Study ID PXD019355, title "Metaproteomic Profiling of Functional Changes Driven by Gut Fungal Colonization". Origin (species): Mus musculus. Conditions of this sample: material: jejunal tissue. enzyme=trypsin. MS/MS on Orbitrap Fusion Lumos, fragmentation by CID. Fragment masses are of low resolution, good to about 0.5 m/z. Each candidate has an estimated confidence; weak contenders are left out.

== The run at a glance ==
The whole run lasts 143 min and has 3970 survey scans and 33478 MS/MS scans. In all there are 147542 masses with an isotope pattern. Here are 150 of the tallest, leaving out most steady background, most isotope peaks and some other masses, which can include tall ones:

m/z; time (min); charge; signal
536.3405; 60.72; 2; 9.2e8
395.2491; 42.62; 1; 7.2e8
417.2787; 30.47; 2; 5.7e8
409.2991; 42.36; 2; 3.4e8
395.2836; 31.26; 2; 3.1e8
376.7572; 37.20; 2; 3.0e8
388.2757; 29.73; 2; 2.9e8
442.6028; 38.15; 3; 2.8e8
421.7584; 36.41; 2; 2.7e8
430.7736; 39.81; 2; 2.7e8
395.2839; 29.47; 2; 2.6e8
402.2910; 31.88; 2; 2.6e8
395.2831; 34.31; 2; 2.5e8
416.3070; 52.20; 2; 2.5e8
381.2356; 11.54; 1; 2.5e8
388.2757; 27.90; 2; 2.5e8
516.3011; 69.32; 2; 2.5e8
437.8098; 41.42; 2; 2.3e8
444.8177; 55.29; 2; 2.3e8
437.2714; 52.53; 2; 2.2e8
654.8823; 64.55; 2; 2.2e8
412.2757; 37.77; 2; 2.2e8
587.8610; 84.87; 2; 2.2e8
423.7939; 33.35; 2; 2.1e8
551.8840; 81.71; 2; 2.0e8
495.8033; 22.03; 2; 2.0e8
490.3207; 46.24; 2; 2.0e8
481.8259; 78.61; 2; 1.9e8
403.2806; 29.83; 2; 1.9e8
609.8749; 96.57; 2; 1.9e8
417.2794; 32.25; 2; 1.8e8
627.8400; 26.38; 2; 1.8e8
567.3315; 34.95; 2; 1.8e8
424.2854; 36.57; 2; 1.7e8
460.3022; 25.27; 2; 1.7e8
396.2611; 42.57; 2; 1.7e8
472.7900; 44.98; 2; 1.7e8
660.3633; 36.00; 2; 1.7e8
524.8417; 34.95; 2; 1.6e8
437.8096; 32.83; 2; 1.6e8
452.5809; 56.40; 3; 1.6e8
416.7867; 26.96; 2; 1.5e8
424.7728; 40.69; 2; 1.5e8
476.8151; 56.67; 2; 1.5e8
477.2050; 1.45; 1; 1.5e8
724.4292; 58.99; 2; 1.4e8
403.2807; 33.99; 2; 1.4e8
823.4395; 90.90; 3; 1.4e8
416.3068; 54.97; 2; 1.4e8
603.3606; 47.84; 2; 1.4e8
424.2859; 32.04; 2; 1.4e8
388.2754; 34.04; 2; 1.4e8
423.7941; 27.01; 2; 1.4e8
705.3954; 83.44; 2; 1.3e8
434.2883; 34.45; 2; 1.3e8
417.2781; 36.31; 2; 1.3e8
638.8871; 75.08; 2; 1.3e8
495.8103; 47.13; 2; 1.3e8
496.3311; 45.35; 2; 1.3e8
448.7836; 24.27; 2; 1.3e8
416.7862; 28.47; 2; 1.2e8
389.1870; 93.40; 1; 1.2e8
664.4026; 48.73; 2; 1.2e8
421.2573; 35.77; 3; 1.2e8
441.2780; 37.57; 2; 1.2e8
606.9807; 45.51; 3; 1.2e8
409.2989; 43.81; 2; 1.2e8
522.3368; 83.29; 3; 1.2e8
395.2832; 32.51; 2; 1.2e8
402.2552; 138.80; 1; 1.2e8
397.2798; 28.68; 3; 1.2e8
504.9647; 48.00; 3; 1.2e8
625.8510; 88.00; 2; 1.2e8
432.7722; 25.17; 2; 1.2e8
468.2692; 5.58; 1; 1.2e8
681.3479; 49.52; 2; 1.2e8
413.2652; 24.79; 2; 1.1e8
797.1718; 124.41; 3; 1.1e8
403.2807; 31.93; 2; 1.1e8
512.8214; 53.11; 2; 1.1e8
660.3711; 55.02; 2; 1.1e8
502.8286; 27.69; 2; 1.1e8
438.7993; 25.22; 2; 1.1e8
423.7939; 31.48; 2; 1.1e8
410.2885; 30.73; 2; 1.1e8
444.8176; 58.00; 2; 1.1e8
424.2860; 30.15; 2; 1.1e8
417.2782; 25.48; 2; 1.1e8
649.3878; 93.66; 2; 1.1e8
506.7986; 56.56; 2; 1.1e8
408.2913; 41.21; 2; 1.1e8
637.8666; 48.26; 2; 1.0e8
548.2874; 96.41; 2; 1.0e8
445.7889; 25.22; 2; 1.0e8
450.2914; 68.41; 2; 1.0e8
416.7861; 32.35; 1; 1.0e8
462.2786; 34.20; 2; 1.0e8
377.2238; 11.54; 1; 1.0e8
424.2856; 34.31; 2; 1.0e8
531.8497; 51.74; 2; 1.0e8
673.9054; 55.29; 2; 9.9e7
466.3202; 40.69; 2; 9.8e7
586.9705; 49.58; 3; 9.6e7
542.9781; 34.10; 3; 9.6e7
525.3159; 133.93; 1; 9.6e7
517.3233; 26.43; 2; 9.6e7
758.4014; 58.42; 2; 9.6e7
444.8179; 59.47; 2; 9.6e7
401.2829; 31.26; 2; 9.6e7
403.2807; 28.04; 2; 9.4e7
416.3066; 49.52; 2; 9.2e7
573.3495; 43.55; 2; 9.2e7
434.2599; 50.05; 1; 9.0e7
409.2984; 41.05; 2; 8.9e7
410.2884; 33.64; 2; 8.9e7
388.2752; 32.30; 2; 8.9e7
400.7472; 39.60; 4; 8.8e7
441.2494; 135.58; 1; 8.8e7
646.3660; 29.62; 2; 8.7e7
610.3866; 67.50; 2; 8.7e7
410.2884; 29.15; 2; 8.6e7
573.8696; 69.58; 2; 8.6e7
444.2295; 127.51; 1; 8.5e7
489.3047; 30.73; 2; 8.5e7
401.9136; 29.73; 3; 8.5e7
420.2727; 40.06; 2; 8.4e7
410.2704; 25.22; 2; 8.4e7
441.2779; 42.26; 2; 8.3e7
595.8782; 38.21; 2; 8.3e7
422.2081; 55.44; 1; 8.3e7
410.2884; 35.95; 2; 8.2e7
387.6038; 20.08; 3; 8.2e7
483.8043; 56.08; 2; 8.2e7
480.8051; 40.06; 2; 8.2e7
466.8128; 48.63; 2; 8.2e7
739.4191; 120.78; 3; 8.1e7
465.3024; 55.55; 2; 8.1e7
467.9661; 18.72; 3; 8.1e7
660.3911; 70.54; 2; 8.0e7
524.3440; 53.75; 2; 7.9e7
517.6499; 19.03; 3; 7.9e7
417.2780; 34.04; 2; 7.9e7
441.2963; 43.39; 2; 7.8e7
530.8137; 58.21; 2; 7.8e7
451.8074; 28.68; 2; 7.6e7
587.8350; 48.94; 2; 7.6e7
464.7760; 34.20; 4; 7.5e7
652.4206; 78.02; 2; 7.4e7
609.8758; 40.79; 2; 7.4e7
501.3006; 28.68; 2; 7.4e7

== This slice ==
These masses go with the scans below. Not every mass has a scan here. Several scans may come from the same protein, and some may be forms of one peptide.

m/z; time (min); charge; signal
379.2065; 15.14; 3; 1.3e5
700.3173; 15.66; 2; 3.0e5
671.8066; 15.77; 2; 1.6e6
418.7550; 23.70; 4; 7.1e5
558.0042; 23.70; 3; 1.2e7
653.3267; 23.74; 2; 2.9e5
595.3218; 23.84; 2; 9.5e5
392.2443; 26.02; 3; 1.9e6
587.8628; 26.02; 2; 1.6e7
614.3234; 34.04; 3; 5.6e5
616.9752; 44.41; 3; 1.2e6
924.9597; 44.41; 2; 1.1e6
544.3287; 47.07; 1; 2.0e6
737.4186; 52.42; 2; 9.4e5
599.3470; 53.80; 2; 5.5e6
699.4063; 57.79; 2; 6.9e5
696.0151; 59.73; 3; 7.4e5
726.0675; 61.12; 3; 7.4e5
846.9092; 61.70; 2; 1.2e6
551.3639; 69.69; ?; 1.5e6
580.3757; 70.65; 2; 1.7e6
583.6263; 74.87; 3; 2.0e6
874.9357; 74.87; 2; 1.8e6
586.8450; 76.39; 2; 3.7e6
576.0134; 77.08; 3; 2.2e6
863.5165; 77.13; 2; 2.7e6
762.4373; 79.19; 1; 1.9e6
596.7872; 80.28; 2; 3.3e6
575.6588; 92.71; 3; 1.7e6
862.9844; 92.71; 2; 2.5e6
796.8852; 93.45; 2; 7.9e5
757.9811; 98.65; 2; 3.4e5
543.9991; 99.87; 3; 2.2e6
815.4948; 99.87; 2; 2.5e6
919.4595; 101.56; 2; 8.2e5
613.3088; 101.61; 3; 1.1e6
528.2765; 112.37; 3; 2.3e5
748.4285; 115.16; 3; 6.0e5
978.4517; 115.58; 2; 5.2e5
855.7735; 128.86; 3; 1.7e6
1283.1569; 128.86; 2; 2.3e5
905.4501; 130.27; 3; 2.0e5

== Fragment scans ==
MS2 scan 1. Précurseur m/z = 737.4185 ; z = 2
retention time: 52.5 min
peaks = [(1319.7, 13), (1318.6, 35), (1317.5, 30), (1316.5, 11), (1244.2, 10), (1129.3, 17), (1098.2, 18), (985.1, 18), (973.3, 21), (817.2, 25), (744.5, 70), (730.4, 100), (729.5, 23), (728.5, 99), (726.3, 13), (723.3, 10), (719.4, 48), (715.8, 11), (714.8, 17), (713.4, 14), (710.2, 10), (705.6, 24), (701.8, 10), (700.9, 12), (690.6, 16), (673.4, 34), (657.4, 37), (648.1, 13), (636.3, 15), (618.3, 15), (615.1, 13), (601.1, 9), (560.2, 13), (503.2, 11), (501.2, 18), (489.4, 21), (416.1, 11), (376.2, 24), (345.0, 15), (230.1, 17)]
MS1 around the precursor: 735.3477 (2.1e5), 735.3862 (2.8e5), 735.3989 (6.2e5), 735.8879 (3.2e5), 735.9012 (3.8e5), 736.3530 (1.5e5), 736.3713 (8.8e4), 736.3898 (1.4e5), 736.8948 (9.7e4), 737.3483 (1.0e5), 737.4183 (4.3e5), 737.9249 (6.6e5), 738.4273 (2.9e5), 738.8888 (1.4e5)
Top candidate: [TMT6plex]-DGVNDSPALK[TMT6plex] (99%)
Labelled peaks: 345.0: b1 | 376.2: y1 | 489.4: y2 | 501.2: b3 | 560.2: y3 | 615.1: b4 | 657.4: y4 | 726.3: y5-18 | 728.5: prec-18^2 | 730.4: b5 | 744.5: y5 | 817.2: b6 | 973.3: y7 | 985.1: b8 | 1098.2: b9 | 1129.3: y9

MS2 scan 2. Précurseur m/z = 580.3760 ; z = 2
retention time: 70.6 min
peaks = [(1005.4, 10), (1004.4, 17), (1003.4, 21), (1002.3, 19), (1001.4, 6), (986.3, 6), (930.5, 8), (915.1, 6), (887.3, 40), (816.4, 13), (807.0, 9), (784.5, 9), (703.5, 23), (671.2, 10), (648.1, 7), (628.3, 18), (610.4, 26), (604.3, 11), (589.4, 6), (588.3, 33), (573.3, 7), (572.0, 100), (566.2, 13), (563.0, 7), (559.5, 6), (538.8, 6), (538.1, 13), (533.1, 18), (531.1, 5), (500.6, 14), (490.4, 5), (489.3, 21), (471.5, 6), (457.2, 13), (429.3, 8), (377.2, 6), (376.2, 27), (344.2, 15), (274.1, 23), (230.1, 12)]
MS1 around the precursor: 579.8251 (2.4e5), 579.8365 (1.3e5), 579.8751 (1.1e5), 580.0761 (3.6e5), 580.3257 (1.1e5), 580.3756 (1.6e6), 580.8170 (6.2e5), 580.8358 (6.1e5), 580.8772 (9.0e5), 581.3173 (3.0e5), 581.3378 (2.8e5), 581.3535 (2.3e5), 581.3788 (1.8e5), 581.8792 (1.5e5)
Top candidate: [TMT6plex]-GGLDIVK[TMT6plex] (85%)
Labelled peaks: 344.2: b2 | 376.2: y1 | 377.2: y1 M+1 | 429.3: a3 | 457.2: b3 | 588.3: y3 | 589.4: y3 M+1 | 703.5: y4 | 784.5: b6 | 816.4: y5

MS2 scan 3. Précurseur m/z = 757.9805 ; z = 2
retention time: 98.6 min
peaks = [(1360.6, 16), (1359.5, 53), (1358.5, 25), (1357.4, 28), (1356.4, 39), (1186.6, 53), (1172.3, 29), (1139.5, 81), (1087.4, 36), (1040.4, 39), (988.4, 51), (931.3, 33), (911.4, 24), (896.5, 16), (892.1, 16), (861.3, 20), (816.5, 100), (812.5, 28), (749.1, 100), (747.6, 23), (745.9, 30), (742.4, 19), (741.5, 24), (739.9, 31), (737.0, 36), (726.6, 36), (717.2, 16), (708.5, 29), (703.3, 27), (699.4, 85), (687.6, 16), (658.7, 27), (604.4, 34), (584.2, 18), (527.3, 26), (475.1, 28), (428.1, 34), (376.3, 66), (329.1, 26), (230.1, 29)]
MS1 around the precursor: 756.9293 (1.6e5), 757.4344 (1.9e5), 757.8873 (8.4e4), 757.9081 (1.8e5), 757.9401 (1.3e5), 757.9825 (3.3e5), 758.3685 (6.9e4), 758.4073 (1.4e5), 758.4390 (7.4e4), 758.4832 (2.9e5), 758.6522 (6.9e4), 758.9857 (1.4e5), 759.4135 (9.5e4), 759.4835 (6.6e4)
Top candidate: [TMT6plex]-VVVGDLVEVK[TMT6plex] (99%)
Labelled peaks: 329.1: b1 | 376.3: y1 | 428.1: b2 | 475.1: y2 | 527.3: b3 | 584.2: b4 | 604.4: y3 | 699.4: b5 | 703.3: y4 | 749.1: prec-18^2 | 812.5: b6 | 816.5: y5 | 911.4: b7 | 931.3: y6 | 988.4: y7 | 1040.4: b8 | 1087.4: y8 | 1139.5: b9 | 1186.6: y9

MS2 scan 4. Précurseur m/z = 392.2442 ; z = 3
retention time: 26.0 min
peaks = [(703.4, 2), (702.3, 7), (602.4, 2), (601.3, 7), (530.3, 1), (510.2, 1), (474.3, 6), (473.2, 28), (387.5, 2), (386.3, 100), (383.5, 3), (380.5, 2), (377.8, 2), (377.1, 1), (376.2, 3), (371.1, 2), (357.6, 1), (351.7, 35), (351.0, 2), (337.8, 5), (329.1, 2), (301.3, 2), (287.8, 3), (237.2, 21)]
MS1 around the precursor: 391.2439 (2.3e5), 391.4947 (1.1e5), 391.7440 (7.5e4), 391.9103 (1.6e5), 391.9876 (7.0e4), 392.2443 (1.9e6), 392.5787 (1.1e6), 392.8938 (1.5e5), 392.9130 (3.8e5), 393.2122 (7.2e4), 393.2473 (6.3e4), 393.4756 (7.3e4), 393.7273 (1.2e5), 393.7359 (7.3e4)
Top candidate: [TMT6plex]-GVSQTPK[TMT6plex] (90%)
Labelled peaks: 237.2: y2^2 or b3^2 | 287.8: y3^2 | 351.7: y4^2 or b5^2 | 376.2: y1 | 377.1: y1 M+1 | 473.2: y2 or b3 | 601.3: b4 | 602.4: b4 M+1

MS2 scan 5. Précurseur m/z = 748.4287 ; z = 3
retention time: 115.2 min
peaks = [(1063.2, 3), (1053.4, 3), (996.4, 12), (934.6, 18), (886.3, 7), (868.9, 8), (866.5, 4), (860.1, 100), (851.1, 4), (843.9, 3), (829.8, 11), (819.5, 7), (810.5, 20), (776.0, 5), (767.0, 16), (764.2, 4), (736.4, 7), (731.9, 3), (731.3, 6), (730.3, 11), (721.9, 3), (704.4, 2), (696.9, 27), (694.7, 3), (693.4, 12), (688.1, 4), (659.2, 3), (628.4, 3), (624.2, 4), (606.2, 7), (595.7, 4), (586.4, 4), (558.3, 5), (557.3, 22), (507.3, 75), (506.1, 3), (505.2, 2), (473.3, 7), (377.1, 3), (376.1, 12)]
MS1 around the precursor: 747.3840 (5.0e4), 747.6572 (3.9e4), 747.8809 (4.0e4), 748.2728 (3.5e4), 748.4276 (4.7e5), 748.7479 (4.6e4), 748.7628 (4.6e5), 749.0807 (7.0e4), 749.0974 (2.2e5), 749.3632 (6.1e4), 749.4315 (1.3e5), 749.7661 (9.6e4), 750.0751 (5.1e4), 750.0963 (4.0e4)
Top candidate: [TMT6plex]-TLIPGDGIGPEISASVMK[TMT6plex] (99%)
Labelled peaks: 376.1: y1 | 377.1: y1 M+1 | 507.3: y2 | 557.3: b3 | 558.3: b3 M+1 | 595.7: y9^2 | 606.2: y3 | 624.2: y10^2 | 693.4: y4 or b5-18 | 696.9: b12^2 | 764.2: y5 | 767.0: y13^2 or b14-18^2 | 776.0: b14^2 | 810.5: b15-18^2 | 819.5: b15^2 | 843.9: y15^2 | 860.1: b16-18^2 | 868.9: b16^2 | 934.6: b17^2 | 996.4: b8 | 1053.4: b9

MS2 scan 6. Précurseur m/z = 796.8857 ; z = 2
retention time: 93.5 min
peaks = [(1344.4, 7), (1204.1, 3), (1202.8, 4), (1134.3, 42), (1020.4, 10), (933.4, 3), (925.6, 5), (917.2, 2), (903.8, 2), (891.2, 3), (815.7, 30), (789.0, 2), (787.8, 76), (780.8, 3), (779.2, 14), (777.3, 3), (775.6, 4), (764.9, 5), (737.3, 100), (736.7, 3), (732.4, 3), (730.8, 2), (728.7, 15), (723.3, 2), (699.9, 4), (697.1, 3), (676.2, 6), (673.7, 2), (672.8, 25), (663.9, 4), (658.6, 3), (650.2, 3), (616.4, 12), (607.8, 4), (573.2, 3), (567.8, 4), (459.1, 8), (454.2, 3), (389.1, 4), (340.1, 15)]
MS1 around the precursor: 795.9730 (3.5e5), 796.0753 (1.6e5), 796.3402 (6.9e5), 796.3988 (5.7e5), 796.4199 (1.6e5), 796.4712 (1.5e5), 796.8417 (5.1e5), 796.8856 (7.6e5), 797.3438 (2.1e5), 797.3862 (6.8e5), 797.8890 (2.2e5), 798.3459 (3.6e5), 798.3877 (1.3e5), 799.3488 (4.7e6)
Top candidate: [TMT6plex]-SPDFTNENPLET (99%)
Labelled peaks: 459.1: y4 | 573.2: y5 | 676.2: b4 | 777.3: b5 | 787.8: prec-18^2 | 891.2: b6 | 917.2: y8 | 1020.4: b7 | 1134.3: b8 | 1344.4: b10

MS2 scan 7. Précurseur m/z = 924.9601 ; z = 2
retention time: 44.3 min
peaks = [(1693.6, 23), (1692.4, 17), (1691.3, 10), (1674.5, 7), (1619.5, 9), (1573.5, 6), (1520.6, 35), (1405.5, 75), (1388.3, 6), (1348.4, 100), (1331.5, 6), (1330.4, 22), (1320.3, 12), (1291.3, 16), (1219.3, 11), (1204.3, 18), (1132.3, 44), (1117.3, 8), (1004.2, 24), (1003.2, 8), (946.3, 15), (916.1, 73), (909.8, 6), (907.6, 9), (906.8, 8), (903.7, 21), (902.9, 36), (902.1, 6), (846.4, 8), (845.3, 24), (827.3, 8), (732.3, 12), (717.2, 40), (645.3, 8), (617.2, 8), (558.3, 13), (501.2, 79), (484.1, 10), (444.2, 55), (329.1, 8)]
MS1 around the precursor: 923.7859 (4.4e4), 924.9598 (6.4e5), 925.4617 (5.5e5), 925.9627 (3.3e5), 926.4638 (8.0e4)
Top candidate: [TMT6plex]-VDNSSLTGESEPQTR (99%)
Labelled peaks: 329.1: b1 | 444.2: b2 | 484.1: y4-17 | 501.2: y4 | 558.3: b3 | 617.2: a4 | 645.3: b4 | 717.2: y6 | 732.3: b5 | 827.3: b6-18 | 845.3: b6 | 916.1: prec-18^2 | 946.3: b7 | 1003.2: b8 | 1004.2: y9 | 1117.3: y10 | 1132.3: b9 | 1204.3: y11 | 1219.3: b10 | 1291.3: y12 | 1330.4: b11-18 | 1348.4: b11 | 1388.3: y13-17 | 1405.5: y13 | 1520.6: y14 | 1573.5: b13 | 1674.5: b14

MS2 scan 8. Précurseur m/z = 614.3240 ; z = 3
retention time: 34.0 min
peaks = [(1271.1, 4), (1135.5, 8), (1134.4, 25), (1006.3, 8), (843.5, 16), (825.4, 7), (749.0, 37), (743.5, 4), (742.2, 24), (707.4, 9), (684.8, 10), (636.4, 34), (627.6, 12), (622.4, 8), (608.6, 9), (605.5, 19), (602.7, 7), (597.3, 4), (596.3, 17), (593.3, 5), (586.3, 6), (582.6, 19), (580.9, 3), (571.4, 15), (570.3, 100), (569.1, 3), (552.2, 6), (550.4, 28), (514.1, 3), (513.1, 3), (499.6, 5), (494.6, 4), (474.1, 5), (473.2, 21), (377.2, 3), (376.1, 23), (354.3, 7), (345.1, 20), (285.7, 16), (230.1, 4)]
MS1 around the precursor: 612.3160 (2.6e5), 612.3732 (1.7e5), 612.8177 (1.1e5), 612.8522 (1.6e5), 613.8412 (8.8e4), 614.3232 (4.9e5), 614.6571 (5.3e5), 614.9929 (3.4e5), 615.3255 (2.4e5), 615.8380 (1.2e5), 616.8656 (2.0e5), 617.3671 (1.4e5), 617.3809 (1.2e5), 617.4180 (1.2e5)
Top candidate: [TMT6plex]-DPGQDTYQHPPK[TMT6plex] (99%)
Labelled peaks: 285.7: y3^2 | 345.1: b1 | 354.3: y4^2 | 376.1: y1 | 377.2: y1 M+1 | 473.2: y2 | 474.1: y2 M+1 | 494.6: b7-18^2 | 550.4: y7^2 | 552.2: y3-18 | 570.3: y3 | 571.4: y3 M+1 | 636.4: b9^2 | 684.8: b10^2 | 707.4: y4 | 742.2: b5 | 749.0: y11^2 | 1006.3: b7 | 1134.4: b8 | 1135.5: b8 M+1

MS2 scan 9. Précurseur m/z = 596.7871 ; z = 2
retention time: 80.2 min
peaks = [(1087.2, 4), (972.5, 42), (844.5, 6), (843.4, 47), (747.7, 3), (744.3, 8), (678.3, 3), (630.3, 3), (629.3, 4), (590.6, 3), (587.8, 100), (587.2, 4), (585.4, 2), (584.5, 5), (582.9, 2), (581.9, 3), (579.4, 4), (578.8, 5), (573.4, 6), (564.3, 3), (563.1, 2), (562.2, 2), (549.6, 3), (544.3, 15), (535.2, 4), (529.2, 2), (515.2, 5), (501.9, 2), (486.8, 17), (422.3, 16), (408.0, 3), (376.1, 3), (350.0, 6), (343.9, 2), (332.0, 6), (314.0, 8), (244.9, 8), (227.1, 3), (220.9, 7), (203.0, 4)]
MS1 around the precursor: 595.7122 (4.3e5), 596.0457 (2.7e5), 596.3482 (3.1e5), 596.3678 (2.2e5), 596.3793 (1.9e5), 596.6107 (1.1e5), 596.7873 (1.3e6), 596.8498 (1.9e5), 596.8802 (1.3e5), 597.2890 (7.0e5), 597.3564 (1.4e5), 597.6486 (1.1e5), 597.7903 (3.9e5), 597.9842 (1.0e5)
Top candidate: [TMT6plex]-WVNDVEDS (99%)
Labelled peaks: 203.0: y2-18 | 220.9: y2 | 332.0: y3-18 | 350.0: y3 | 515.2: b2 | 564.3: y5 | 587.8: prec-18^2 | 629.3: b3 | 678.3: y6 | 744.3: b4 | 843.4: b5 | 844.5: b5 M+1 | 972.5: b6

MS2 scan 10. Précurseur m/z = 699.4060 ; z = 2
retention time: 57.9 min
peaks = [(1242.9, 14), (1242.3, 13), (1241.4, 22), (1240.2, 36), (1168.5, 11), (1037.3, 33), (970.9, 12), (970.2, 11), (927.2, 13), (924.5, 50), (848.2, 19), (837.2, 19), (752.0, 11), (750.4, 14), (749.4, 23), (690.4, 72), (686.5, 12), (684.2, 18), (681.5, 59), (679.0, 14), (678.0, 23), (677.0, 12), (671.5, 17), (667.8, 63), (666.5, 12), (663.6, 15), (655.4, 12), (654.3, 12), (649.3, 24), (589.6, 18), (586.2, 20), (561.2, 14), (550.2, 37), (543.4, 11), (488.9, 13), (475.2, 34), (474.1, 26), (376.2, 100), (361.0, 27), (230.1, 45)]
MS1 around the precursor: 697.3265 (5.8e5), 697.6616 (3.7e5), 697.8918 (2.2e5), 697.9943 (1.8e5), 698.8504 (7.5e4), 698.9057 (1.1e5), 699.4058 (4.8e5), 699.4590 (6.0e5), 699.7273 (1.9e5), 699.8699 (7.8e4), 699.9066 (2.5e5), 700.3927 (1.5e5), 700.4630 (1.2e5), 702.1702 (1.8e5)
Top candidate: [TMT6plex]-MLSSTVSSK[TMT6plex] (99%)
Labelled peaks: 361.0: b1 | 376.2: y1 | 474.1: b2 | 543.4: b3-18 | 550.2: y3 | 561.2: b3 | 649.3: y4 | 690.4: prec-18^2 | 749.4: b5 | 837.2: y6 | 848.2: b6 | 924.5: y7 | 1037.3: y8

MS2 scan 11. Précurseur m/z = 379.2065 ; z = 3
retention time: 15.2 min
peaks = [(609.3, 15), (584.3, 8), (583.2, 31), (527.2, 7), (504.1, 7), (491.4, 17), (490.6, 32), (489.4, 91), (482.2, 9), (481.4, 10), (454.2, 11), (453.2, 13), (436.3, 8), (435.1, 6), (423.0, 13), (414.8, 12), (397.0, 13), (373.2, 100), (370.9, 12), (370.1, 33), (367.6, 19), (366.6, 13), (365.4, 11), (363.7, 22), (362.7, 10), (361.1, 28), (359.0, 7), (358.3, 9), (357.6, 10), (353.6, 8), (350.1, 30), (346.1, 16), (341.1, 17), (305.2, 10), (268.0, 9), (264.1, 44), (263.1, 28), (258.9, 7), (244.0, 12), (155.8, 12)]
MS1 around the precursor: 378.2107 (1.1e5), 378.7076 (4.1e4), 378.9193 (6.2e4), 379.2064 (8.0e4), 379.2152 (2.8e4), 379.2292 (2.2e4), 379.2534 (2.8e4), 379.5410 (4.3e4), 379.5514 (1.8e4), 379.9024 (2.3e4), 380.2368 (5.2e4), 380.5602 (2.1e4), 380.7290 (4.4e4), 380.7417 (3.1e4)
Top candidate: [TMT6plex]-HSVGELQH (95%)
Labelled peaks: 155.8: y1 | 264.1: y4^2 | 370.1: b5^2 | 373.2: prec-18^3 | 397.0: y3 | 436.3: b2-18 | 583.2: y5 | 584.3: y5 M+1

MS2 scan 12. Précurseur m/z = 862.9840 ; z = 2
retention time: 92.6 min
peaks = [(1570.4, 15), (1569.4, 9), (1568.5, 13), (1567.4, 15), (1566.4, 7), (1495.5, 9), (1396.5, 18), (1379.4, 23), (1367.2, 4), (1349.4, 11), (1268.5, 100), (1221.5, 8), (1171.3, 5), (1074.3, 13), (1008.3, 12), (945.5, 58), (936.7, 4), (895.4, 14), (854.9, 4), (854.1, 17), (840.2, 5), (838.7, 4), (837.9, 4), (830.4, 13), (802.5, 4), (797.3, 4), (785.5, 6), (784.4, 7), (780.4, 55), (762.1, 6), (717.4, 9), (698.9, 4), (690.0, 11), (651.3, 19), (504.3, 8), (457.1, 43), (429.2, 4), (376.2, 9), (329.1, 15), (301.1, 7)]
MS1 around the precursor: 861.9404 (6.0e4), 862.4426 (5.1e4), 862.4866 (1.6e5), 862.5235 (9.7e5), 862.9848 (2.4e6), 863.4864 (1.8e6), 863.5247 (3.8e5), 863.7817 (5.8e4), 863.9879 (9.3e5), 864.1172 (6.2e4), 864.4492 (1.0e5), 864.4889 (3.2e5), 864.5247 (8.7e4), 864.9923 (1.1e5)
Top candidate: [TMT6plex]-VQPYLDEFQK[TMT6plex] (99%)
Labelled peaks: 301.1: a1 | 329.1: b1 | 376.2: y1 | 429.2: a2 | 457.1: b2 | 504.3: y2 | 651.3: y3 | 690.0: y9-18^2 | 698.9: y9^2 | 717.4: b4 | 762.1: y4-18 | 780.4: y4 | 802.5: a5 | 830.4: b5 | 854.1: prec-18^2 | 895.4: y5 | 945.5: b6 | 1008.3: y6 | 1074.3: b7 | 1171.3: y7 | 1221.5: b8 | 1268.5: y8 | 1349.4: b9 | 1396.5: y9

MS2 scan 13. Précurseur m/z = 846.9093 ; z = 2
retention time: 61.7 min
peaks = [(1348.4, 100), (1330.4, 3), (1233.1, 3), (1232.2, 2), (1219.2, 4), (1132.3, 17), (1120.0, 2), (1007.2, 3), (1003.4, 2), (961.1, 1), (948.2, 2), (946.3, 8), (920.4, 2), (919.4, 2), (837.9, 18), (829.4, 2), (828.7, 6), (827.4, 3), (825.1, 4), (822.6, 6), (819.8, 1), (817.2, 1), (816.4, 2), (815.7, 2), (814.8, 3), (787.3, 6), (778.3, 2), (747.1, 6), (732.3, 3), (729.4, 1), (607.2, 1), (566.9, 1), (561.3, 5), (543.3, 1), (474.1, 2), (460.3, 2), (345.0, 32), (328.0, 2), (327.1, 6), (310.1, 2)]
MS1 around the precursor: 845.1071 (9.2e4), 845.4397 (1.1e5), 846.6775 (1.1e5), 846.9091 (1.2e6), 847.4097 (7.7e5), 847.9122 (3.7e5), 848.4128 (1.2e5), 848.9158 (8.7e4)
Against scan 7, this peptide measures about 156.10 Da lighter. Shared peaks include that scan's b5, b7, b8, b9, b10 and b11. Shifted by that mass: that scan's y4 to 345.0 (y3 here), y6 to 561.3 (y5 here).
Top candidate: [TMT6plex]-VDNSSLTGESEPQT (90%)
Labelled peaks: 327.1: y3-18 | 345.0: y3 | 474.1: y4 | 561.3: y5 | 732.3: b5 | 747.1: y7 | 827.4: b6-18 | 837.9: prec-18^2 | 946.3: b7 | 1003.4: b8 | 1132.3: b9 | 1219.2: b10 | 1232.2: y12-17 | 1330.4: b11-18 | 1348.4: b11

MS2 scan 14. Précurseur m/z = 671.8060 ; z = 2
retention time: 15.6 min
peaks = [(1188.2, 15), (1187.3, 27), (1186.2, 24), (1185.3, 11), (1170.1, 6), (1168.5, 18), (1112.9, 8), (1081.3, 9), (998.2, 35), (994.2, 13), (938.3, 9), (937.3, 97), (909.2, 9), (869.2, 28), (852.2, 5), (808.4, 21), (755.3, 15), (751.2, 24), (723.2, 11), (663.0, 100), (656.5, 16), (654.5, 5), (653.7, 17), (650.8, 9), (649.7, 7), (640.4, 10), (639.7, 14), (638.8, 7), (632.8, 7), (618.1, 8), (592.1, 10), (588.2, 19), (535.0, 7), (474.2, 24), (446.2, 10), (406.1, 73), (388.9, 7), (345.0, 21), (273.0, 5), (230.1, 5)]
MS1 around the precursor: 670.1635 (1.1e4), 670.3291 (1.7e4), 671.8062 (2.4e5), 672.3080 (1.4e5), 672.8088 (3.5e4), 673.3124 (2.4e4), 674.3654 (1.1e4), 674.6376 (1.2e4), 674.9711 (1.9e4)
Top candidate: [TMT6plex]-DENYGEGSSR (99%)
Labelled peaks: 345.0: b1 | 406.1: y4 | 446.2: a2 | 474.2: b2 | 535.0: y5 | 588.2: b3 | 592.1: y6 | 663.0: prec-18^2 | 723.2: a4 | 751.2: b4 | 755.3: y7 | 808.4: b5 | 852.2: y8-17 | 869.2: y8 | 937.3: b6 | 938.3: b6 M+1 | 994.2: b7 | 998.2: y9 | 1081.3: b8 | 1168.5: b9

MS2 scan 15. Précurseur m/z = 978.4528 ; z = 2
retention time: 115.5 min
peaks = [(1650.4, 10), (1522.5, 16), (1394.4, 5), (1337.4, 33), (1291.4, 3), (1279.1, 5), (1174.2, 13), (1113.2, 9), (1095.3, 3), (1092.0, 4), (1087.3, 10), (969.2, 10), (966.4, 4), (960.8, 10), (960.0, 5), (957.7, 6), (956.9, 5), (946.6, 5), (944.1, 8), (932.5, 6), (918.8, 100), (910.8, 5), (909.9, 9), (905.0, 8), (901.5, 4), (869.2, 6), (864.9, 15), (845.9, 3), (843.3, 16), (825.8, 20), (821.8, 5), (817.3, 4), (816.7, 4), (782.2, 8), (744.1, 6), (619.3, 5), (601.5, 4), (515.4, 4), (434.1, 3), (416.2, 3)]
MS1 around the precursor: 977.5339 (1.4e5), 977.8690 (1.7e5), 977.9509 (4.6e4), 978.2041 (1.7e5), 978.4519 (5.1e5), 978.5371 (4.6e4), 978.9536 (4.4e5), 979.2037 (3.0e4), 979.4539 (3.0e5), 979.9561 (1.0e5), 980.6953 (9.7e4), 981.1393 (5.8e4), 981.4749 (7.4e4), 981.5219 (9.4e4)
Compared with scan 9, this peptide measures about 763.33 Da heavier. The peaks in common include scan 9's b4 and b5. Moved by the same mass: scan 9's y3 to 1113.2 (y9 here).
Top candidate: [TMT6plex]-WVNDVEDSYGQQWT (99%)
Labelled peaks: 416.2: b1 | 434.1: y3 | 619.3: y5 | 744.1: b4 | 782.2: y6 | 843.3: b5 | 869.2: y7 | 944.1: a6 | 966.4: y8-18 | 969.2: prec-18^2 | 1087.3: b7 | 1095.3: y9-18 | 1113.2: y9 | 1174.2: b8 | 1337.4: b9 | 1394.4: b10 | 1522.5: b11 | 1650.4: b12

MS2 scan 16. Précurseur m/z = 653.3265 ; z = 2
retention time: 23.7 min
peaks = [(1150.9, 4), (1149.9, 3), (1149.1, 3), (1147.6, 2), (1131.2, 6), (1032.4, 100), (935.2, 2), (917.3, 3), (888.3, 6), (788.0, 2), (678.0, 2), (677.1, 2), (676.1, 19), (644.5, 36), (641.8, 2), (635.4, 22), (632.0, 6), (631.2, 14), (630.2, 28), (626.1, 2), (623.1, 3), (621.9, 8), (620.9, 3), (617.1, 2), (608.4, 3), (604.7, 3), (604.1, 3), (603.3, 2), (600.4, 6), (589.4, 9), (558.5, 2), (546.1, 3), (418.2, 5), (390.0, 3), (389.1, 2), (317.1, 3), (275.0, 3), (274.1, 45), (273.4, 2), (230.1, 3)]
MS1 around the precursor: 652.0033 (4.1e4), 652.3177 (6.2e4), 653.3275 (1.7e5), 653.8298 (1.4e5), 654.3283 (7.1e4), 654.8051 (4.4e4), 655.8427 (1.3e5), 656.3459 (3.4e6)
Top candidate: [TMT6plex]-STPDSAEDVR (99%)
Labelled peaks: 274.1: y2 | 317.1: b1 | 389.1: y3 | 418.2: b2 | 589.4: y5 | 630.2: b4 | 631.2: b4 M+1 | 644.5: prec-18^2 | 676.1: y6 | 677.1: y6 M+1 | 888.3: y8 | 917.3: b7 | 1032.4: b8 | 1131.2: b9

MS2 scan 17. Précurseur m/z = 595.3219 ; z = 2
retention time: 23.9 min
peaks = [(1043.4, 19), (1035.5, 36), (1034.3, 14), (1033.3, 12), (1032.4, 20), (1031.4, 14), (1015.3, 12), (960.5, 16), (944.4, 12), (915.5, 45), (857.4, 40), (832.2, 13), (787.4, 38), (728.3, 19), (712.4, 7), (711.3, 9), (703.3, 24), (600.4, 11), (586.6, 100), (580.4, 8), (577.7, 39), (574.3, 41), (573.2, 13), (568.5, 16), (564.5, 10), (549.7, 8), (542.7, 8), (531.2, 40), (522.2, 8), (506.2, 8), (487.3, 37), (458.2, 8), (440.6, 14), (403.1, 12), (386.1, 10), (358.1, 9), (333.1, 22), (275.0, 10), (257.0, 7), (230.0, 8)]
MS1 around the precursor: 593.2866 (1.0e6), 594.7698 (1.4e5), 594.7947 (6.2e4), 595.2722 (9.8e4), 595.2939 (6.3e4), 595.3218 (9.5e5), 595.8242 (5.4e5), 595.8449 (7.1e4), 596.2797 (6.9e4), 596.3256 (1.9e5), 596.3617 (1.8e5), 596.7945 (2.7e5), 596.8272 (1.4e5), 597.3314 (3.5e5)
Top candidate: [TMT6plex]-GAELQESAR (99%)
Labelled peaks: 333.1: y3 | 358.1: b2 | 487.3: b3 | 573.2: y5-17 | 586.6: prec-18^2 | 600.4: b4 | 703.3: y6 | 711.3: b5-17 | 728.3: b5 | 832.2: y7 | 857.4: b6 | 944.4: b7 | 1015.3: b8

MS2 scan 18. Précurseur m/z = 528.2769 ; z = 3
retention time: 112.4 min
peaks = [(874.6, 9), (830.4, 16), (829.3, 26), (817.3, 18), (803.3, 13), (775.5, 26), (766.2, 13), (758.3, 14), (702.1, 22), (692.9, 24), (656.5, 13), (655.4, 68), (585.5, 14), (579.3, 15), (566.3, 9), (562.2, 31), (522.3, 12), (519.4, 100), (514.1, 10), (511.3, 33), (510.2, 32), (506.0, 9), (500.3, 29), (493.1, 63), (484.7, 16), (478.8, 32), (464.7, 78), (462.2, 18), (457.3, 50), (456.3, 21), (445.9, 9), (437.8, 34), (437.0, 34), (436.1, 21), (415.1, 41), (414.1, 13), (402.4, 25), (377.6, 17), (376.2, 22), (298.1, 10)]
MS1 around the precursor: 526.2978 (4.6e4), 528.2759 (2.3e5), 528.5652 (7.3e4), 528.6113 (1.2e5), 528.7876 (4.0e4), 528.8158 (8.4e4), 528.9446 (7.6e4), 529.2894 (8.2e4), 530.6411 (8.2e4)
Top candidate: [TMT6plex]-ELDELVGAIEEH (60%)
Labelled peaks: 377.6: y7^2 | 414.1: y3 | 464.7: b6^2 | 493.1: b7^2 | 585.5: b9^2 | 655.4: y6 | 656.5: y6 M+1 | 829.3: b5 | 830.4: b5 M+1

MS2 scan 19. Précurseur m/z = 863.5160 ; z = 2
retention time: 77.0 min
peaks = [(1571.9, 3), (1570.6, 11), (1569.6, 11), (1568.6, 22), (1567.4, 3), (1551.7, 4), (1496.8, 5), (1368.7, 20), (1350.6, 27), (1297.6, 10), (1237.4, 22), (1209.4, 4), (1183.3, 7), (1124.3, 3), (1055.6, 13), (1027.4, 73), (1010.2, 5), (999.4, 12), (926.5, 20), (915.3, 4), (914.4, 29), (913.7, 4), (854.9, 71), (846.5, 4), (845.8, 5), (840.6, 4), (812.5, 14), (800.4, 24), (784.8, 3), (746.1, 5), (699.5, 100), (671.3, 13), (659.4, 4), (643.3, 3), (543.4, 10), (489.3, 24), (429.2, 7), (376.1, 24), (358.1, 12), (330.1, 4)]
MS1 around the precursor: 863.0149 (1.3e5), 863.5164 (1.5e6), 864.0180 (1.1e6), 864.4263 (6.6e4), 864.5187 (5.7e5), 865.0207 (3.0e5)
Top candidate: [TMT6plex]-QANQENLPILK[TMT6plex] (99%)
Labelled peaks: 330.1: a1 | 358.1: b1 | 376.1: y1 | 429.2: b2 | 489.3: y2 | 543.4: b3 | 643.3: a4 | 671.3: b4 | 699.5: y4 | 800.4: b5 | 812.5: y5 | 854.9: prec-18^2 | 914.4: b6 | 915.3: b6 M+1 | 926.5: y6 | 999.4: a7 | 1027.4: b7 | 1055.6: y7 | 1297.6: y9 | 1350.6: b10 | 1368.7: y10

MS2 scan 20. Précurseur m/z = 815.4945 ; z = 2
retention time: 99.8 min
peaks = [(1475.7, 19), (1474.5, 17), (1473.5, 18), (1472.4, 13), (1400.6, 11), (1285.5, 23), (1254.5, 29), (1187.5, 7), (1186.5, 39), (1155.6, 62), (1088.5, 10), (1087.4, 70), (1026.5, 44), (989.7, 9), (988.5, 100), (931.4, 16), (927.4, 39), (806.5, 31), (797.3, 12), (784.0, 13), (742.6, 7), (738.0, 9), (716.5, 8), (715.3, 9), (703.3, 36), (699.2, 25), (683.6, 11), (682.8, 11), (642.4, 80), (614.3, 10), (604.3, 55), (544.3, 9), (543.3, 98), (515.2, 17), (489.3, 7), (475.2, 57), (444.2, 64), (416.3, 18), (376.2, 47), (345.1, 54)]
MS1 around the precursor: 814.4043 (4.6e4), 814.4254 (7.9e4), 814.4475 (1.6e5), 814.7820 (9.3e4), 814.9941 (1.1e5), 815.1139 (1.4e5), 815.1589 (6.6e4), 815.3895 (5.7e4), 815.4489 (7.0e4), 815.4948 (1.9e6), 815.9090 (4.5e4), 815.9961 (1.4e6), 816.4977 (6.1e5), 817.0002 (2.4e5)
Compared with scan 3, this peptide measures about 115.03 Da heavier. Recurring here: scan 3's y1, y2, y3, y4, y6, y7, y8 and y9. Shifted by that mass: scan 3's b1 to 444.2 (b2 here), b2 to 543.3 (b3 here), b3 to 642.4 (b4 here), b4 to 699.2 (b5 here), b6 to 927.4 (b7 here).
Top candidate: [TMT6plex]-DVVVGDLVEVK[TMT6plex] (99%)
Labelled peaks: 345.1: b1 | 376.2: y1 | 416.3: a2 | 444.2: b2 | 475.2: y2 | 515.2: a3 | 543.3: b3 | 544.3: b3 M+1 | 604.3: y3 | 614.3: a4 | 642.4: b4 | 699.2: b5 | 703.3: y4 | 806.5: prec-18^2 | 927.4: b7 | 931.4: y6 | 988.5: y7 | 1026.5: b8 | 1087.4: y8 | 1088.5: y8 M+1 | 1155.6: b9 | 1186.5: y9 | 1187.5: y9 M+1 | 1254.5: b10 | 1285.5: y10

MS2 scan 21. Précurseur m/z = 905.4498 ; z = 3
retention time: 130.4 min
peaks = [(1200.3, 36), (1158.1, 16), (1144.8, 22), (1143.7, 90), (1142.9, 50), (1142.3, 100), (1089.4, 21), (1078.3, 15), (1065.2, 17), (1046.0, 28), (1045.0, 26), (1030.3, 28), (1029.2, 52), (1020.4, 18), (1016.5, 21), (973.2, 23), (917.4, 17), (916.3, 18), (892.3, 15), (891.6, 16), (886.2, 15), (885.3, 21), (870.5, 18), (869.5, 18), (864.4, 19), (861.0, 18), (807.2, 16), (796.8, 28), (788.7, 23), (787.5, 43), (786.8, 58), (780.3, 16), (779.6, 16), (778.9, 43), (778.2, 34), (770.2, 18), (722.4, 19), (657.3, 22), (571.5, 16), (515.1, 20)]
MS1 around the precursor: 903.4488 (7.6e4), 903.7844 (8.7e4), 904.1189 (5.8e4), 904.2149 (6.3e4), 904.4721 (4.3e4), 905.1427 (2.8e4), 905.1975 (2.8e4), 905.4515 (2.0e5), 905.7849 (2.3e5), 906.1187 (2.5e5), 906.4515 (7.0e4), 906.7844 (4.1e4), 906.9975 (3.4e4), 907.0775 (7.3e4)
Top candidate: none found

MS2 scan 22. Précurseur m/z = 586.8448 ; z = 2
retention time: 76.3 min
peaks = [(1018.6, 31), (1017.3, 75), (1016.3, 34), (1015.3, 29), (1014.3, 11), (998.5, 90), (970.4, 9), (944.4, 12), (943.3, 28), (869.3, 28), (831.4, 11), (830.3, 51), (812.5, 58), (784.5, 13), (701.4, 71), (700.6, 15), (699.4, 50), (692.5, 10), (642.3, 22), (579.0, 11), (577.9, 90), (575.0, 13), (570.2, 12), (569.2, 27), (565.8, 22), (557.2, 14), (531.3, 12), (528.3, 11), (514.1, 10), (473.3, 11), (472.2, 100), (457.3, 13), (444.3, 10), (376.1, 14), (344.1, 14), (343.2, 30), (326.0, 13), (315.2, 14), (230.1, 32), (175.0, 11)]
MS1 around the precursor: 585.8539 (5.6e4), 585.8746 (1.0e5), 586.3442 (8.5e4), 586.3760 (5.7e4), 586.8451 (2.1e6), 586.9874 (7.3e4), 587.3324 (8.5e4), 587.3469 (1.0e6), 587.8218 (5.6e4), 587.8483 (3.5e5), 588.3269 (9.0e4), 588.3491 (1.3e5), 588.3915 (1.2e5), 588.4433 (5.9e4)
Top candidate: [TMT6plex]-LELGGLGER (50%); [TMT6plex]-IELGGLGER (50%)
The I/L forms fit the peaks equally well.
Labelled peaks for the first candidate: 175.0: y1 | 315.2: a1 | 343.2: b1 | 444.3: a2 | 472.2: b2 | 473.3: b2 M+1 | 531.3: y5 | 577.9: prec-18^2 | 642.3: b4 | 699.4: b5 | 701.4: y7 | 784.5: a6 | 812.5: b6 | 830.3: y8 | 831.4: y8 M+1 | 869.3: b7 | 998.5: b8

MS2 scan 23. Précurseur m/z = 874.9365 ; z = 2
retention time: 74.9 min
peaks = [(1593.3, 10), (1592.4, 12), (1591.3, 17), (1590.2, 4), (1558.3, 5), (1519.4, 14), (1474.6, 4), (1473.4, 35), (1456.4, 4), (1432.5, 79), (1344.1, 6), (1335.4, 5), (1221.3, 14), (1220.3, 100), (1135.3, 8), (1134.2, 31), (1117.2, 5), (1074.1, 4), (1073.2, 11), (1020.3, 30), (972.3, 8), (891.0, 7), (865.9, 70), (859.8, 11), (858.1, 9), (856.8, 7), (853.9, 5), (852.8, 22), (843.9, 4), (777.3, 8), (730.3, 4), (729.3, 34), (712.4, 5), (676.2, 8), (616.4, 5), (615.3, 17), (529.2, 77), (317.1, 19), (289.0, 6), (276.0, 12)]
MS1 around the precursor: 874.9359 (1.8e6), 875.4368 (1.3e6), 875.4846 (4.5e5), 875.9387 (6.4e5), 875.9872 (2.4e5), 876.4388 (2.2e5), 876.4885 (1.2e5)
Compared with scan 6, this peptide measures about 156.10 Da heavier. Shared peaks include that scan's b4, b5, b6, b7 and b8. Moved by the same mass: that scan's y4 to 615.3 (y5 here), y5 to 729.3 (y6 here), y8 to 1073.2 (y9 here).
Top candidate: [TMT6plex]-SPDFTNENPLETR (99%)
Labelled peaks: 276.0: y2 | 289.0: a1 | 317.1: b1 | 529.2: b3 | 615.3: y5 | 616.4: y5 M+1 | 676.2: b4 | 729.3: y6 | 730.3: y6 M+1 | 777.3: b5 | 858.1: y7 | 865.9: prec-18^2 | 891.0: b6 | 972.3: y8 | 1020.3: b7 | 1073.2: y9 | 1074.1: y9 M+1 | 1117.2: b8-17 | 1134.2: b8 | 1135.3: b8 M+1 | 1220.3: y10 | 1221.3: y10 M+1 | 1335.4: y11 | 1432.5: y12 | 1456.4: b11-17 | 1473.4: b11 | 1474.6: b11 M+1

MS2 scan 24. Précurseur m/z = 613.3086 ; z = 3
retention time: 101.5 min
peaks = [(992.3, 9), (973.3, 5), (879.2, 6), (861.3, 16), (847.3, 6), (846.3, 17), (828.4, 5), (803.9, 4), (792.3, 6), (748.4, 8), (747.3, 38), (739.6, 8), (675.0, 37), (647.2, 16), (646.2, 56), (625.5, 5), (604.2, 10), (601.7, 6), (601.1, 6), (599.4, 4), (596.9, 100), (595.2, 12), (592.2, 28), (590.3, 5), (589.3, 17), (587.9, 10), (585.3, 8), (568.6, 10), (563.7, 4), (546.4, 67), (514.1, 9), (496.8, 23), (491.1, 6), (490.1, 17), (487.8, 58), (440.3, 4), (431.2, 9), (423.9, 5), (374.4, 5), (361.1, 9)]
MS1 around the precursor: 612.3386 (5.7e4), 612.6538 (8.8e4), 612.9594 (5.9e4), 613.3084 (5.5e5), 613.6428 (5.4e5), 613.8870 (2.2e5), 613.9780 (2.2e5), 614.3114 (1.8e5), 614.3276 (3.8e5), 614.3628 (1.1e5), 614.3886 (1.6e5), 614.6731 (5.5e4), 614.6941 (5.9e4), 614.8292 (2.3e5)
Top candidate: [TMT6plex]-DDNFASIVTGVEEGR (99%)
Labelled peaks: 361.1: y3 | 374.4: y7^2 | 423.9: y8^2 | 487.8: b7-18^2 | 490.1: y4 | 491.1: y4 M+1 | 496.8: b7^2 | 546.4: b8^2 | 587.9: b9-18^2 | 589.3: y5 | 590.3: y5 M+1 | 596.9: b9^2 | 646.2: y6 | 647.2: y6 M+1 | 675.0: b11^2 | 739.6: b12^2 | 747.3: y7 or y14^2 | 792.3: b5 | 803.9: b13^2 | 828.4: y8-18 | 846.3: y8 | 847.3: y8 M+1 | 861.3: b6-18 | 879.2: b6 | 992.3: b7

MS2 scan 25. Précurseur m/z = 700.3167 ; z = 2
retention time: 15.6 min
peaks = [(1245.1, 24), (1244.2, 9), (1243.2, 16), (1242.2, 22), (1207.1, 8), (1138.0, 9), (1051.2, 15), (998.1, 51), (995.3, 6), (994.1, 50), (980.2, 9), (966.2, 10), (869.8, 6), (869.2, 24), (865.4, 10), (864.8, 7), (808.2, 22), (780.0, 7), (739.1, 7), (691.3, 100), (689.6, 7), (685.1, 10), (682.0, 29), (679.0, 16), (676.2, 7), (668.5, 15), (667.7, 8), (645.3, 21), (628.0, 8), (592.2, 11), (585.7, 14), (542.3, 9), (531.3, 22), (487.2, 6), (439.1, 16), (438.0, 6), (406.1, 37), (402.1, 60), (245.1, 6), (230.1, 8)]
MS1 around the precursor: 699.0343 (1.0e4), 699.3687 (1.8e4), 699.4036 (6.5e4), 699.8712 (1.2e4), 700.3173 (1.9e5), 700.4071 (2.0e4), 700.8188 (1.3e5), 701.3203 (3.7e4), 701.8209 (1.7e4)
Against scan 14, this peptide measures about 57.02 Da heavier. Recurring here: scan 14's y4, y6, y8 and y9. Moved by the same mass: that scan's b1 to 402.1 (b2 here), b2 to 531.3 (b3 here), b3 to 645.3 (b4 here), b4 to 808.2 (b5 here), b5 to 865.4 (b6 here).
Top candidate: [TMT6plex]-GDENYGEGSSR (99%)
Labelled peaks: 245.1: y2-17 | 402.1: b2 | 406.1: y4 | 531.3: b3 | 592.2: y6 | 628.0: b4-17 | 645.3: b4 | 691.3: prec-18^2 | 808.2: b5 | 865.4: b6 | 869.2: y8 | 966.2: a7 | 980.2: y9-18 | 994.1: b7 | 995.3: b7 M+1 | 998.1: y9 | 1051.2: b8

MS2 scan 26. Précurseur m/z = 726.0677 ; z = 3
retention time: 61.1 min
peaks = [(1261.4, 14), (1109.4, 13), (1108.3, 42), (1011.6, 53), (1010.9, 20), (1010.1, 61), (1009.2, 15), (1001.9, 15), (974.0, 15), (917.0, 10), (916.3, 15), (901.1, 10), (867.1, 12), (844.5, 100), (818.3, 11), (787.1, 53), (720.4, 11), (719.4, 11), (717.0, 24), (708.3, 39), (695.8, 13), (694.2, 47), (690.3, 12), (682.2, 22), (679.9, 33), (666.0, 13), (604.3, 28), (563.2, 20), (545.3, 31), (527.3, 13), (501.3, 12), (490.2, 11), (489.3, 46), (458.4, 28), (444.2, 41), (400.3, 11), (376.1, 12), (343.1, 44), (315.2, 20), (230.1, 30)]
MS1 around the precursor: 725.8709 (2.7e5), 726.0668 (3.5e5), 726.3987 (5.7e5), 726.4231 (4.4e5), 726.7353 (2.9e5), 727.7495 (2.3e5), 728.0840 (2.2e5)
Top candidate: [TMT6plex]-DVNK[TMT6plex]PGC[Carbamidomethyl]EVDDLK[TMT6plex] (99%)
Labelled peaks: 376.1: y1 | 444.2: b2 | 458.4: b4^2 | 489.3: y2 | 490.2: y2 M+1 | 604.3: y3 | 679.9: b8^2 | 719.4: y4 | 787.1: b10^2 | 818.3: y5 | 844.5: b11^2 | 867.1: y11^2 | 901.1: b12^2 | 916.3: y12^2 | 1261.4: y9

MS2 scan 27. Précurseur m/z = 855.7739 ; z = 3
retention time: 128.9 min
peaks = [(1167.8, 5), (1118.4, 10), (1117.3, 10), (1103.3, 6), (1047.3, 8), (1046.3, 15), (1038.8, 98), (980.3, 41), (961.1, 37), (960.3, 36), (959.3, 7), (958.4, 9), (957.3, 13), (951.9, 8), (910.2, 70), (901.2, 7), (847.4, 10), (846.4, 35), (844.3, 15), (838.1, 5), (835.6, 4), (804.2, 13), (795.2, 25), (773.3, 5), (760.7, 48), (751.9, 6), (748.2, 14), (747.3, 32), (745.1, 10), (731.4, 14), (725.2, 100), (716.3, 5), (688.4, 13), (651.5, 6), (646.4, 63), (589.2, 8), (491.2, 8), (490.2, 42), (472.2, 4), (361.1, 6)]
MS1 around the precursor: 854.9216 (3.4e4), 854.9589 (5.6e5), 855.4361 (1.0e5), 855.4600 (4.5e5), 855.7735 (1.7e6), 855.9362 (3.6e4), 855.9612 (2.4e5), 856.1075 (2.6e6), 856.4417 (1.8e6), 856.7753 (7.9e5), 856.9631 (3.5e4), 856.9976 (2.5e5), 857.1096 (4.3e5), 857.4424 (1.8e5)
Relative to scan 24, this peptide measures about 727.40 Da heavier. Shared peaks include that scan's y3, y4, y5, y6 and y8. Moved by the same mass, divided by the ion's charge: scan 24's b8^2 to 910.2 (b15^2 here), b9^2 to 960.3 (b16^2 here), b11^2 to 1038.8 (b18^2 here), b12^2 to 1103.3 (b19^2 here), b13^2 to 1167.8 (b20^2 here).
Top candidate: [TMT6plex]-AADMILLDDNFASIVTGVEEGR (99%)
Labelled peaks: 361.1: y3 | 472.2: y4-18 | 490.2: y4 | 491.2: y4 M+1 | 589.2: y5 | 646.4: y6 | 725.2: b11^2 | 731.4: b5 | 747.3: y7 | 748.2: y7 M+1 | 760.7: b12^2 | 804.2: b13^2 | 844.3: b6 | 846.4: y8 | 847.4: y8 M+1 | 910.2: b15^2 | 957.3: b7 | 958.4: b7 M+1 | 960.3: b16^2 | 1038.8: b18^2 | 1046.3: y10 | 1047.3: y10 M+1 | 1103.3: b19^2 | 1117.3: y11 | 1167.8: b20^2

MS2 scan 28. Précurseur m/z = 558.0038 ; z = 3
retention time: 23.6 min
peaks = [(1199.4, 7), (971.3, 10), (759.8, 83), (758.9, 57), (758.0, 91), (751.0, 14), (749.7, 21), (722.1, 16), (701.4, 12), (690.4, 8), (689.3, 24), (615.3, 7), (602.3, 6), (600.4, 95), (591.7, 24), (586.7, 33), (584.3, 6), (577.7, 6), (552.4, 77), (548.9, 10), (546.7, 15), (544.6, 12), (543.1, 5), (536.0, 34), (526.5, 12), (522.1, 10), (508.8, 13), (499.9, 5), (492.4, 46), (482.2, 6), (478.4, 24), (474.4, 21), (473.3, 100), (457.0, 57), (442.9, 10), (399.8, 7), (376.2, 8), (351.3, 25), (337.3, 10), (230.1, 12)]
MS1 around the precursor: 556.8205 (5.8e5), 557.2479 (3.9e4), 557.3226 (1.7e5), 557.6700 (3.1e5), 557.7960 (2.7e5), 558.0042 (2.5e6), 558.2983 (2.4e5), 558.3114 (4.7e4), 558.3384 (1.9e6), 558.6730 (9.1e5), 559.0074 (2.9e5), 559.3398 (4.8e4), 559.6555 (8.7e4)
Top candidate: [TMT6plex]-K[TMT6plex]NPNASEPK[TMT6plex] (99%)
Labelled peaks: 351.3: b2^2 | 376.2: y1 | 399.8: b3^2 | 457.0: b4^2 | 473.3: y2 | 474.4: y2 M+1 | 492.4: b5^2 | 536.0: b6^2 | 543.1: y8^2 | 552.4: prec-18^3 | 584.3: y3-18 | 591.7: b7-17^2 or b7-18^2 | 600.4: b7^2 | 602.3: y3 | 689.3: y4 | 690.4: y4 M+1 | 701.4: b2 | 971.3: y7 | 1199.4: b7

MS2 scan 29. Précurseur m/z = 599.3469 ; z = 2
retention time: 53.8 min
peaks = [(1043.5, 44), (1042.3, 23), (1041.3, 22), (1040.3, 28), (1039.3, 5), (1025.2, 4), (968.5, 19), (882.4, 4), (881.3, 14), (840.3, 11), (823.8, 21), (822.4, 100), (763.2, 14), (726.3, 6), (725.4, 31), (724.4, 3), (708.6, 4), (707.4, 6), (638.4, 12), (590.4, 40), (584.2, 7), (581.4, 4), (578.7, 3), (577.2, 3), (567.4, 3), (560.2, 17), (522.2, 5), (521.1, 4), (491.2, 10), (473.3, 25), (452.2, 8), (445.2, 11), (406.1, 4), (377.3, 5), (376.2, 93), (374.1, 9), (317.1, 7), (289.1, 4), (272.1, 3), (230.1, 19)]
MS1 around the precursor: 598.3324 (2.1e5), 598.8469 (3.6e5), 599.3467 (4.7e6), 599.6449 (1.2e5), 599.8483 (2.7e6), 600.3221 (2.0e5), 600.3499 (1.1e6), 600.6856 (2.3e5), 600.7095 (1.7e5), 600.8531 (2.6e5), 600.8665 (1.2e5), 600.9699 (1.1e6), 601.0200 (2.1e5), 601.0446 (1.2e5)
Top candidate: [TMT6plex]-SGVSFDK[TMT6plex] (99%)
Labelled peaks: 289.1: a1 | 317.1: b1 | 374.1: b2 | 376.2: y1 | 377.3: y1 M+1 | 445.2: a3 | 473.3: b3 | 491.2: y2 | 560.2: b4 | 590.4: prec-18^2 | 638.4: y3 | 725.4: y4 | 726.3: y4 M+1 | 822.4: b6

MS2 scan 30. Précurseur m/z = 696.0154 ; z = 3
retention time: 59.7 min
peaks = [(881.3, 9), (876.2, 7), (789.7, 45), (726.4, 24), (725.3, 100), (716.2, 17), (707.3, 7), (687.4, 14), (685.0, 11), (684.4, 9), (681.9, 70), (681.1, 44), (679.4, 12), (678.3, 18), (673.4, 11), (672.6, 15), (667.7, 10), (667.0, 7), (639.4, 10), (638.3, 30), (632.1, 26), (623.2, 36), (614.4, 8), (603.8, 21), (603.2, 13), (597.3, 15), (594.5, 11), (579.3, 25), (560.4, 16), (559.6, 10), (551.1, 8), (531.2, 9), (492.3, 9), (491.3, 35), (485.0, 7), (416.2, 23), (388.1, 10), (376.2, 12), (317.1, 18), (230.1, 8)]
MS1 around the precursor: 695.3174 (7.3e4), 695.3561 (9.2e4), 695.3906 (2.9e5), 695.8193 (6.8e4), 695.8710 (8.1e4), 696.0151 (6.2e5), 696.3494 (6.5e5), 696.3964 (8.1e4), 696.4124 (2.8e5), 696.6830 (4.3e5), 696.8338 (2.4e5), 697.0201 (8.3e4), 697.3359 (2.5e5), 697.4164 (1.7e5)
Relative to scan 29, this peptide measures about 888.35 Da heavier. Recurring here: that scan's y1, y2, y3 and y4.
Top candidate: [TMT6plex]-EADTTENQSGVSFDK[TMT6plex] (99%)
Labelled peaks: 376.2: y1 | 485.0: y7^2 | 491.3: y2 | 492.3: y2 M+1 | 559.6: b8^2 | 594.5: b9-18^2 | 603.2: b9^2 | 632.1: b10^2 | 638.3: y3 | 639.4: y3 M+1 | 681.1: b11^2 | 707.3: y4-18 | 725.3: y4 | 726.4: y4 M+1 | 789.7: b13-18^2 | 876.2: b6 | 881.3: y6

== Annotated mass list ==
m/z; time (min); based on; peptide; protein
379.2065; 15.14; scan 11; [TMT6plex]-HSVGELQH; Cpt2
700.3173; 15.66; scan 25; [TMT6plex]-GDENYGEGSSR; Aco2
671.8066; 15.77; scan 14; [TMT6plex]-DENYGEGSSR; Aco2
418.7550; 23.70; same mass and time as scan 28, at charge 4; [TMT6plex]-K[TMT6plex]NPNASEPK[TMT6plex]; Atp1a1
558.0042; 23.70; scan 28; [TMT6plex]-K[TMT6plex]NPNASEPK[TMT6plex]; Atp1a1
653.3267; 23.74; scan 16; [TMT6plex]-STPDSAEDVR; Ahsg
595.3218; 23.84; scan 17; [TMT6plex]-GAELQESAR; Apoa1
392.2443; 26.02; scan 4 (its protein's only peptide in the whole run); [TMT6plex]-GVSQTPK[TMT6plex]; Predicted gene 8334 (A0ABA7IXC4) (rests on one peptide)
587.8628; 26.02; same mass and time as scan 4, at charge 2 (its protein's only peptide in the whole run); [TMT6plex]-GVSQTPK[TMT6plex]; Predicted gene 8334 (A0ABA7IXC4) (rests on one peptide)
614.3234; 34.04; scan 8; [TMT6plex]-DPGQDTYQHPPK[TMT6plex]; Aco2
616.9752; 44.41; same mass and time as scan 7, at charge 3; [TMT6plex]-VDNSSLTGESEPQTR; Atp1a1 (or a close relative)
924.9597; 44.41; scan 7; [TMT6plex]-VDNSSLTGESEPQTR; Atp1a1 (or a close relative)
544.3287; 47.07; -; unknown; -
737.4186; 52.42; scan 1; [TMT6plex]-DGVNDSPALK[TMT6plex]; Atp1a1 (or a close relative)
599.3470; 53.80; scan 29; [TMT6plex]-SGVSFDK[TMT6plex]; Atp1a1
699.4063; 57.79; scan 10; [TMT6plex]-MLSSTVSSK[TMT6plex]; Pgm2
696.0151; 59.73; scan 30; [TMT6plex]-EADTTENQSGVSFDK[TMT6plex]; Atp1a1
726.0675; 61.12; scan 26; [TMT6plex]-DVNK[TMT6plex]PGC[Carbamidomethyl]EVDDLK[TMT6plex]; Eif2s3x (or a close relative)
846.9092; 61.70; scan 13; [TMT6plex]-VDNSSLTGESEPQT; Atp1a1 (or a close relative)
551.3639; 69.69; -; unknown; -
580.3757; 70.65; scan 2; [TMT6plex]-GGLDIVK[TMT6plex]; Glrx3
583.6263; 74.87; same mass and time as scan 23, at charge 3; [TMT6plex]-SPDFTNENPLETR; Atp1a1
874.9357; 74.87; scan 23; [TMT6plex]-SPDFTNENPLETR; Atp1a1
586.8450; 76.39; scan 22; [TMT6plex]-LELGGLGER (I or L uncertain); Atp1a1 (or a close relative)
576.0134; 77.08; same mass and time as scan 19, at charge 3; [TMT6plex]-QANQENLPILK[TMT6plex]; Atp1a1
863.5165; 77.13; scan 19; [TMT6plex]-QANQENLPILK[TMT6plex]; Atp1a1
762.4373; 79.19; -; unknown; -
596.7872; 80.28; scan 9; [TMT6plex]-WVNDVEDS; Atp1a1
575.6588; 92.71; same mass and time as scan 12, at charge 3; [TMT6plex]-VQPYLDEFQK[TMT6plex]; Apoa1
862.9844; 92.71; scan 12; [TMT6plex]-VQPYLDEFQK[TMT6plex]; Apoa1
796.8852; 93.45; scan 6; [TMT6plex]-SPDFTNENPLET; Atp1a1
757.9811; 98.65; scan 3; [TMT6plex]-VVVGDLVEVK[TMT6plex]; Atp1a1 (or a close relative)
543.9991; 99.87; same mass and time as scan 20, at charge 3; [TMT6plex]-DVVVGDLVEVK[TMT6plex]; Atp1a1
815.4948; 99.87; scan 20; [TMT6plex]-DVVVGDLVEVK[TMT6plex]; Atp1a1
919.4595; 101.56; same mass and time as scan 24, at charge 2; [TMT6plex]-DDNFASIVTGVEEGR; Atp1a1 (or a close relative)
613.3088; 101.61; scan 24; [TMT6plex]-DDNFASIVTGVEEGR; Atp1a1 (or a close relative)
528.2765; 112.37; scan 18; [TMT6plex]-ELDELVGAIEEH (uncertain); Pgm2, if the peptide is right
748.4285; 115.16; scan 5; [TMT6plex]-TLIPGDGIGPEISASVMK[TMT6plex]; Idh3a
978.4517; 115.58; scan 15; [TMT6plex]-WVNDVEDSYGQQWT; Atp1a1
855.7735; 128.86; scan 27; [TMT6plex]-AADMILLDDNFASIVTGVEEGR; Atp1a1 (or a close relative)
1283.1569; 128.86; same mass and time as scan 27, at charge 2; [TMT6plex]-AADMILLDDNFASIVTGVEEGR; Atp1a1 (or a close relative)
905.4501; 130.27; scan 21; unknown; -

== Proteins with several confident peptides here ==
- Scans 1, 3, 6, 7, 9, 13, 15, 19, 20, 22, 23, 24, 27, 28, 29 and 30: 16 peptides of Sodium/potassium-transporting ATPase subunit alpha-1 (Atp1a1, Q8VDN2). These scans cover residues 184-194, 213-240, 399-413, 434-444, 494-502, 543-551, 717-726, 745-766 and 894-907 of its 1023 residues. 7 of the peptides could also come from a close relative.
- Scans 8, 14 and 25: 3 peptides of Aconitate hydratase, mitochondrial (Aco2, Q99KI0). These scans cover residues 538-549 and 661-671 of its 780 residues.
- Scans 12 and 17: 2 peptides of Apolipoprotein A-I (Apoa1, Q00623). These scans cover residues 120-129 and 146-154 of its 264 residues.